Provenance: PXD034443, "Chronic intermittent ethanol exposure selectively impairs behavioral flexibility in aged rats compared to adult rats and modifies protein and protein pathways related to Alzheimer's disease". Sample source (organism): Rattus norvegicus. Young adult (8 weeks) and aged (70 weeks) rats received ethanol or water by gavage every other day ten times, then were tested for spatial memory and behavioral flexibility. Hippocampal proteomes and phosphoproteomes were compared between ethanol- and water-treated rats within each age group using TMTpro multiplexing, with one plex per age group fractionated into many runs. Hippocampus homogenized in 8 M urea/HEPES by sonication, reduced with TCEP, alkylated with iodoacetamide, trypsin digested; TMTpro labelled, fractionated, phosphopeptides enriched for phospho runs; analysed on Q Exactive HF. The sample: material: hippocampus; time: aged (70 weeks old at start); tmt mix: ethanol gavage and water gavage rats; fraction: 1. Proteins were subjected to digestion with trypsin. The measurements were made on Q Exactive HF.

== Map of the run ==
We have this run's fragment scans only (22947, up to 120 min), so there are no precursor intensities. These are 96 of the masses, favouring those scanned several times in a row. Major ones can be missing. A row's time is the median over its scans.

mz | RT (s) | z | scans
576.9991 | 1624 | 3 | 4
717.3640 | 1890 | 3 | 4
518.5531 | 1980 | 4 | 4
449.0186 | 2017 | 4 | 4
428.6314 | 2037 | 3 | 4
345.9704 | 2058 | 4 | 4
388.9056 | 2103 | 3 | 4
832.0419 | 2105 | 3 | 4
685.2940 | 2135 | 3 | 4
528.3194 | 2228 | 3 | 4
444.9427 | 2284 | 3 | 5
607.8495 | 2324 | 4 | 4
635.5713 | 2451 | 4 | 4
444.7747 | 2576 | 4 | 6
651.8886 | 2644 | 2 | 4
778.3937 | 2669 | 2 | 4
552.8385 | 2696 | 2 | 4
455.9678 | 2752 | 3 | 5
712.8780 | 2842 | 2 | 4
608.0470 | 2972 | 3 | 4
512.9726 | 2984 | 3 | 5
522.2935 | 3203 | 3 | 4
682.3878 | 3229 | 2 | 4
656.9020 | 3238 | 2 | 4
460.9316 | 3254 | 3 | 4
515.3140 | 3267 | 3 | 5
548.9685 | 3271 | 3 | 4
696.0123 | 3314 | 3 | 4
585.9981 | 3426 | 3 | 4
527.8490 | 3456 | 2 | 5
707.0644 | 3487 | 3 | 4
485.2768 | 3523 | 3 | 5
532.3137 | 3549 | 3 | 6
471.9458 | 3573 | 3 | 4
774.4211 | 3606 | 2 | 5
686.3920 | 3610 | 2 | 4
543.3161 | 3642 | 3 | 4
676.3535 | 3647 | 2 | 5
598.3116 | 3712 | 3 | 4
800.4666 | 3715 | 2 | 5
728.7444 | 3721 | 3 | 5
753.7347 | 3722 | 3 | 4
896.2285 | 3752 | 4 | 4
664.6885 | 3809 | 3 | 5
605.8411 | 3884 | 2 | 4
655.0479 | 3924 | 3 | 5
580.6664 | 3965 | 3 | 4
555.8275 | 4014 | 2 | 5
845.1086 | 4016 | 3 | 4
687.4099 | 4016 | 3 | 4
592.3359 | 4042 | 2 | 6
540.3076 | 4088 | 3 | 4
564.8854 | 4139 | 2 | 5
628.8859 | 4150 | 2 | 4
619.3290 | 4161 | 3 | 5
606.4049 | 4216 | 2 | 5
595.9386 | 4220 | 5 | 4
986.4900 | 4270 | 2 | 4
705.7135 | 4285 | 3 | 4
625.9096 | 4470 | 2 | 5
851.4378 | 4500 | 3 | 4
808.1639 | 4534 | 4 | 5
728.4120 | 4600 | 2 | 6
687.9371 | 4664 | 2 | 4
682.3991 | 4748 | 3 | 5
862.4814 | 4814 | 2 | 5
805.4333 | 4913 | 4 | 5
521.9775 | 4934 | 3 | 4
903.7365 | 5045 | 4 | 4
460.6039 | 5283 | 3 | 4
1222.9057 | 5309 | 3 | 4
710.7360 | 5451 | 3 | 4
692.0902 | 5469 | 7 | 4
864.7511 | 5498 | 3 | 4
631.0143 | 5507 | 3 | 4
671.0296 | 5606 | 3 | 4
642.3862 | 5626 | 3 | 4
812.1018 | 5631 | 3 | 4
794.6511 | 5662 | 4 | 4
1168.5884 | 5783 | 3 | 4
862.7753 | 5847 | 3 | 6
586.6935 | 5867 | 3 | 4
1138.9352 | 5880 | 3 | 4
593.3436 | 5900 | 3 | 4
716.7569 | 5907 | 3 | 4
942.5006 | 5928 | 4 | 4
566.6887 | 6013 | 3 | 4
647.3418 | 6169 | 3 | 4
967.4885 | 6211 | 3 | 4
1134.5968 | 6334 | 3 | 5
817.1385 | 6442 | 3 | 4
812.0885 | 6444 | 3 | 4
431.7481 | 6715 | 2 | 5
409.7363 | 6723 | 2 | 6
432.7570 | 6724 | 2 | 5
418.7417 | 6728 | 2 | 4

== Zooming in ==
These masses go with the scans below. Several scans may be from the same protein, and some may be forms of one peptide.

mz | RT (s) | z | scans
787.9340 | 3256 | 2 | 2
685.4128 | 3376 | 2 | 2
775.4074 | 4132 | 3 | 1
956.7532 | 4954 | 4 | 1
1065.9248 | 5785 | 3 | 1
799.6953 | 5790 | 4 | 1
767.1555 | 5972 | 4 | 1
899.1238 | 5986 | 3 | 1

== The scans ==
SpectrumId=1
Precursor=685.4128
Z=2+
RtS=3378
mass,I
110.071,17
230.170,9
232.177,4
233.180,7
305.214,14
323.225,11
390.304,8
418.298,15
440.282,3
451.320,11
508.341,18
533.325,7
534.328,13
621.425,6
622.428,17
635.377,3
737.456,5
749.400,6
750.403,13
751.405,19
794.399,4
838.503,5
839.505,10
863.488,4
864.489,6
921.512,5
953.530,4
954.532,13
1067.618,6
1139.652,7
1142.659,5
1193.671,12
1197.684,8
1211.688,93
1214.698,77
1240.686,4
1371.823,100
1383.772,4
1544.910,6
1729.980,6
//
Fragment matches: [(305.214, "tag ion"), (390.304, "a1"), (418.298, "b1"), (451.320, "y1"), (508.341, "y2"), (533.325, "b2"), (621.425, "y3"), (749.400, "b4")]
Possible peptides: {"[TMTpro]-IDTDLGK[TMTpro]": "90%"}
Protein: Succinate dehydrogenase [ubiquinone] iron-sulfur subunit, mitochondrial (Sdhb, P21913)

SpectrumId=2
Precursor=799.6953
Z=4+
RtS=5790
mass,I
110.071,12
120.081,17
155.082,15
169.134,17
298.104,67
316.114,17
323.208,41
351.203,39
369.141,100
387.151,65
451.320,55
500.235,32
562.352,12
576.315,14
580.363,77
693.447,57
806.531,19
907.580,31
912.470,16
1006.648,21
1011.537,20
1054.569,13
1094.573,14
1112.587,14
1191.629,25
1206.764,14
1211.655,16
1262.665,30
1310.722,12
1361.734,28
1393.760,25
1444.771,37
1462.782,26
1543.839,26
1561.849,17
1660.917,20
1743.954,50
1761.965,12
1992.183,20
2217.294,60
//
Fragment matches: [(110.071, "immonium H"), (155.082, "int(PG)"), (298.104, "b3-H2O"), (316.114, "b3"), (351.203, "int(PGPV)"), (369.141, "b4-H2O"), (387.151, "b4"), (451.320, "y1"), (500.235, "b5"), (562.352, "y2-H2O"), (580.363, "y2"), (693.447, "y3"), (806.531, "y4"), (907.580, "y5"), (1006.648, "y6"), (1206.764, "y8"), (1992.183, "y17"), (2217.294, "y20")]
Possible peptides: {"[Acetyl]-GESALEPGPVPGAPAGGPVHAVTVVTLLEK[TMTpro]": "90%"}
Protein: Caveolae-associated protein 3 (Cavin3, Q9Z1H9)

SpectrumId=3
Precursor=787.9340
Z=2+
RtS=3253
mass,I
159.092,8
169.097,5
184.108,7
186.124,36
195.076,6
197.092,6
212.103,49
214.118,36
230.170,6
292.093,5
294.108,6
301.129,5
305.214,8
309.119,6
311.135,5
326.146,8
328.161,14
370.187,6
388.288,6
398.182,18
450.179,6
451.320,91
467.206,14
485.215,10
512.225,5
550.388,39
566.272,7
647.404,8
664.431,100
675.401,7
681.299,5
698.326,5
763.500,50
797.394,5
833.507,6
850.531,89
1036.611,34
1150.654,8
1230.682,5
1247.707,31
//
Fragment matches: [(159.092, "immonium W"), (184.108, "int(NP-CO)"), (186.124, "a2"), (197.092, "b2-NH3"), (212.103, "int(NP)"), (214.118, "b2"), (301.129, "int(NW)"), (305.214, "tag ion"), (311.135, "b3-NH3"), (326.146, "int(NPN)"), (328.161, "b3"), (398.182, "int(PNW)"), (451.320, "y1"), (485.215, "int(PNWS)"), (512.225, "int(NPNW)"), (550.388, "y2"), (647.404, "y3-NH3"), (664.431, "y3"), (698.326, "int(PNWSVN)"), (763.500, "y4"), (833.507, "y5-NH3"), (850.531, "y5"), (1036.611, "y6"), (1150.654, "y7"), (1230.682, "y8-NH3"), (1247.707, "y8")]
Possible peptides: {"NVNPNWSVNVK[TMTpro]": "99%"}
Protein: Serine/threonine-protein kinase DCLK1 (Dclk1, A0A8I5ZWQ8)

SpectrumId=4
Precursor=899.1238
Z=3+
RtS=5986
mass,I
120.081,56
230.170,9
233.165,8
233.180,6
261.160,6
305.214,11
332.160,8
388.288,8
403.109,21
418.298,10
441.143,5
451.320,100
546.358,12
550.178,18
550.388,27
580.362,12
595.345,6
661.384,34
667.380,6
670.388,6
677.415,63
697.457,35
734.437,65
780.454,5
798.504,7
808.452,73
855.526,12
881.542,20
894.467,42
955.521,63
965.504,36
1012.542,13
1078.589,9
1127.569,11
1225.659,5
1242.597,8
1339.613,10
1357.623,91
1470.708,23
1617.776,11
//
Fragment matches: [(120.081, "immonium F"), (233.165, "int(IF-CO)"), (261.160, "int(IF)"), (305.214, "tag ion"), (403.109, "int(GDDD)"), (418.298, "b1"), (451.320, "y1"), (546.358, "b2"), (580.362, "y2"), (661.384, "b3"), (677.415, "y3"), (734.437, "y4"), (780.454, "a4"), (808.452, "b4"), (894.467, "y5"), (955.521, "b5"), (965.504, "y6"), (1012.542, "b6"), (1078.589, "y7"), (1127.569, "b7"), (1225.659, "y8"), (1242.597, "b8"), (1339.613, "b9-H2O"), (1357.623, "b9"), (1470.708, "b10"), (1617.776, "b11")]
Possible peptides: {"[TMTpro]-LQDFFGDDDIFIAC[Carbamidomethyl]GPEK[TMTpro]": "99%"}
Protein: Serine/threonine-protein kinase DCLK1 (Dclk1, A0A8I5ZWQ8)

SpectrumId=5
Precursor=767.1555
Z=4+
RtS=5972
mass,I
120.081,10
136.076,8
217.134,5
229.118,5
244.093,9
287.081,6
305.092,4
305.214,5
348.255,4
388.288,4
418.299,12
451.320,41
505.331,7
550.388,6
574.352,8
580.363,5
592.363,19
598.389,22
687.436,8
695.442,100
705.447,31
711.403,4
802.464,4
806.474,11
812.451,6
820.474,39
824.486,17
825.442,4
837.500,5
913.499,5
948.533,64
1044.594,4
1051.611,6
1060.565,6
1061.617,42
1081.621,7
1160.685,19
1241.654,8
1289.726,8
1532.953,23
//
Fragment matches: [(120.081, "immonium F"), (136.076, "immonium Y"), (229.118, "int(LD)"), (244.093, "int(DQ)"), (287.081, "int(C[Carbamidomethyl]GS-H2O)"), (305.092, "int(C[Carbamidomethyl]GS)"), (305.214, "tag ion"), (418.299, "b1"), (451.320, "y1"), (505.331, "b2"), (574.352, "b3-H2O"), (592.363, "b3"), (598.389, "y2"), (687.436, "b4-H2O"), (695.442, "y3"), (705.447, "b4"), (802.464, "b5-H2O"), (806.474, "y4-H2O"), (820.474, "b5"), (824.486, "y4"), (948.533, "b6"), (1044.594, "b7-NH3"), (1061.617, "b7"), (1081.621, "y7"), (1160.685, "b8"), (1241.654, "y8"), (1289.726, "b9")]
Possible peptides: {"[TMTpro]-ISSLDQLVEGESYVC[Carbamidomethyl]GSIEPFK[TMTpro]": "99%"}
Protein: Serine/threonine-protein kinase DCLK1 (Dclk1, A0A8I5ZWQ8)

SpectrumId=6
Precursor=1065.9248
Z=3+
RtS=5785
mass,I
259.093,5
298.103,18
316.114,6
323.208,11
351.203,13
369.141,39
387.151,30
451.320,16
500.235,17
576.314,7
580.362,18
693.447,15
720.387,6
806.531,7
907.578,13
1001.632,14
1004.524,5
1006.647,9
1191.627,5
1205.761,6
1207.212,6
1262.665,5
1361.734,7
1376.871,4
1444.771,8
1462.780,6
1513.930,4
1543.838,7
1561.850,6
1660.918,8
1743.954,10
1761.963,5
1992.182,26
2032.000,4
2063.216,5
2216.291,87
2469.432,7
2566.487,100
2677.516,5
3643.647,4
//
The same neutral mass as scan 2, in a different charge state and at about the same time. The peaks in common include scan 2's b5, y1, y2, y3, y4, y5, y6 and y17.
Fragment matches: [(298.103, "b3-H2O"), (316.114, "b3"), (351.203, "int(PGPV)"), (369.141, "b4-H2O"), (387.151, "b4"), (451.320, "y1"), (500.235, "b5"), (580.362, "y2"), (693.447, "y3"), (806.531, "y4"), (907.578, "y5"), (1006.647, "y6"), (1207.212, "y22²⁺"), (1376.871, "y10"), (1513.930, "y11"), (1992.182, "y17"), (2063.216, "y18")]
Possible peptides: {"[Acetyl]-GESALEPGPVPGAPAGGPVHAVTVVTLLEK[TMTpro]": "90%"}
Protein: Caveolae-associated protein 3 (Cavin3, Q9Z1H9)

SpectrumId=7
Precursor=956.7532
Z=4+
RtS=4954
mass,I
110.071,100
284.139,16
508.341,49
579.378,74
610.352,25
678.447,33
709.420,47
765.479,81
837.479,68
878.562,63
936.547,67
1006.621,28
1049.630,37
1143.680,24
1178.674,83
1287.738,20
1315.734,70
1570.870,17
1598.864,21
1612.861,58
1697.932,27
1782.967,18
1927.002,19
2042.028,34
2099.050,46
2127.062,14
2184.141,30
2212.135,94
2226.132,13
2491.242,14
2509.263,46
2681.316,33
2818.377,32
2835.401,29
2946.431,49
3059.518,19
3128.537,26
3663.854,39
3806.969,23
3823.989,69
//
Fragment matches: [(110.071, "immonium H"), (284.139, "int(PW)"), (508.341, "y2"), (579.378, "y3"), (610.352, "b3"), (678.447, "y4"), (709.420, "b4"), (765.479, "y5"), (837.479, "b5"), (878.562, "y6"), (936.547, "b6"), (1006.621, "y7"), (1049.630, "b7"), (1143.680, "y8"), (1178.674, "b8"), (1287.738, "a9"), (1315.734, "b9"), (1570.870, "a11"), (1598.864, "b11"), (1612.861, "y12"), (1697.932, "b12"), (1782.967, "y14"), (1927.002, "b14"), (2042.028, "b15"), (2099.050, "b16"), (2127.062, "y17"), (2184.141, "a17"), (2212.135, "b17"), (2226.132, "y18"), (2491.242, "y20-H2O"), (2509.263, "y20"), (2681.316, "b21"), (2818.377, "b22"), (2946.431, "b23"), (3059.518, "b24"), (3128.537, "b25-H2O"), (3823.989, "parent")]
Possible peptides: {"[TMTpro]-FSAVQVLEHPWVNDDGLPENEHQLSVAGK[TMTpro]": "99%"}
Protein: Serine/threonine-protein kinase DCLK1 (Dclk1, A0A8I5ZWQ8)

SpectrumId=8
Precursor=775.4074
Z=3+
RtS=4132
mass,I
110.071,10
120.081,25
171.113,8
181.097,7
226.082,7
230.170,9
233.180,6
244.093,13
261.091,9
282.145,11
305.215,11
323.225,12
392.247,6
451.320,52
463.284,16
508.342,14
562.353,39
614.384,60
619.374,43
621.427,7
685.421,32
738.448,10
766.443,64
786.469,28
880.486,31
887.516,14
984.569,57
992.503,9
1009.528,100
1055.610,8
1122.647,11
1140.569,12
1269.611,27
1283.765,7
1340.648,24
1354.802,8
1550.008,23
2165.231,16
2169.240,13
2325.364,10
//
Fragment matches: [(120.081, "immonium F"), (171.113, "int(AV)"), (226.082, "int(NE-H2O)"), (244.093, "int(NE)"), (261.091, "int(EM)"), (305.215, "tag ion"), (392.247, "b1"), (451.320, "y1"), (463.284, "b2"), (562.353, "b3"), (614.384, "y2"), (619.374, "b4"), (685.421, "y3"), (738.448, "a5"), (766.443, "b5"), (786.469, "y4"), (880.486, "b6"), (887.516, "y5"), (984.569, "y6"), (992.503, "b7-NH3"), (1009.528, "b7"), (1055.610, "y7"), (1140.569, "b8"), (1269.611, "b9"), (1340.648, "b10")]
Possible peptides: {"[TMTpro]-SAVGFNEMEAPTTAYK[TMTpro]": "99%"}
Protein: Hematopoietic lineage cell-specific protein (Hcls1, Q68FX4)

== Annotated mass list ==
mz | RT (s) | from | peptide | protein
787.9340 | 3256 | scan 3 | NVNPNWSVNVK[TMTpro] | Dclk1
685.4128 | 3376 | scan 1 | [TMTpro]-IDTDLGK[TMTpro] | Sdhb
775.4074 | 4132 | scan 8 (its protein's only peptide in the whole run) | [TMTpro]-SAVGFNEMEAPTTAYK[TMTpro] | Hcls1 (rests on one peptide)
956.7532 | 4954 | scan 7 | [TMTpro]-FSAVQVLEHPWVNDDGLPENEHQLSVAGK[TMTpro] | Dclk1
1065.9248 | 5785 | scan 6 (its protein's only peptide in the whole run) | [Acetyl]-GESALEPGPVPGAPAGGPVHAVTVVTLLEK[TMTpro] | Cavin3 (rests on one peptide)
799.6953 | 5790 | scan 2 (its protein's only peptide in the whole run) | [Acetyl]-GESALEPGPVPGAPAGGPVHAVTVVTLLEK[TMTpro] | Cavin3 (rests on one peptide)
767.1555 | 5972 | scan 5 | [TMTpro]-ISSLDQLVEGESYVC[Carbamidomethyl]GSIEPFK[TMTpro] | Dclk1
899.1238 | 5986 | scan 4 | [TMTpro]-LQDFFGDDDIFIAC[Carbamidomethyl]GPEK[TMTpro] | Dclk1

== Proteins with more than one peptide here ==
- Scans 3, 4, 5 and 7: 4 peptides of Serine/threonine-protein kinase DCLK1 (Dclk1, A0A8I5ZWQ8). These scans cover residues 117-138, 145-155, 245-262 and 652-680 of its 756 residues.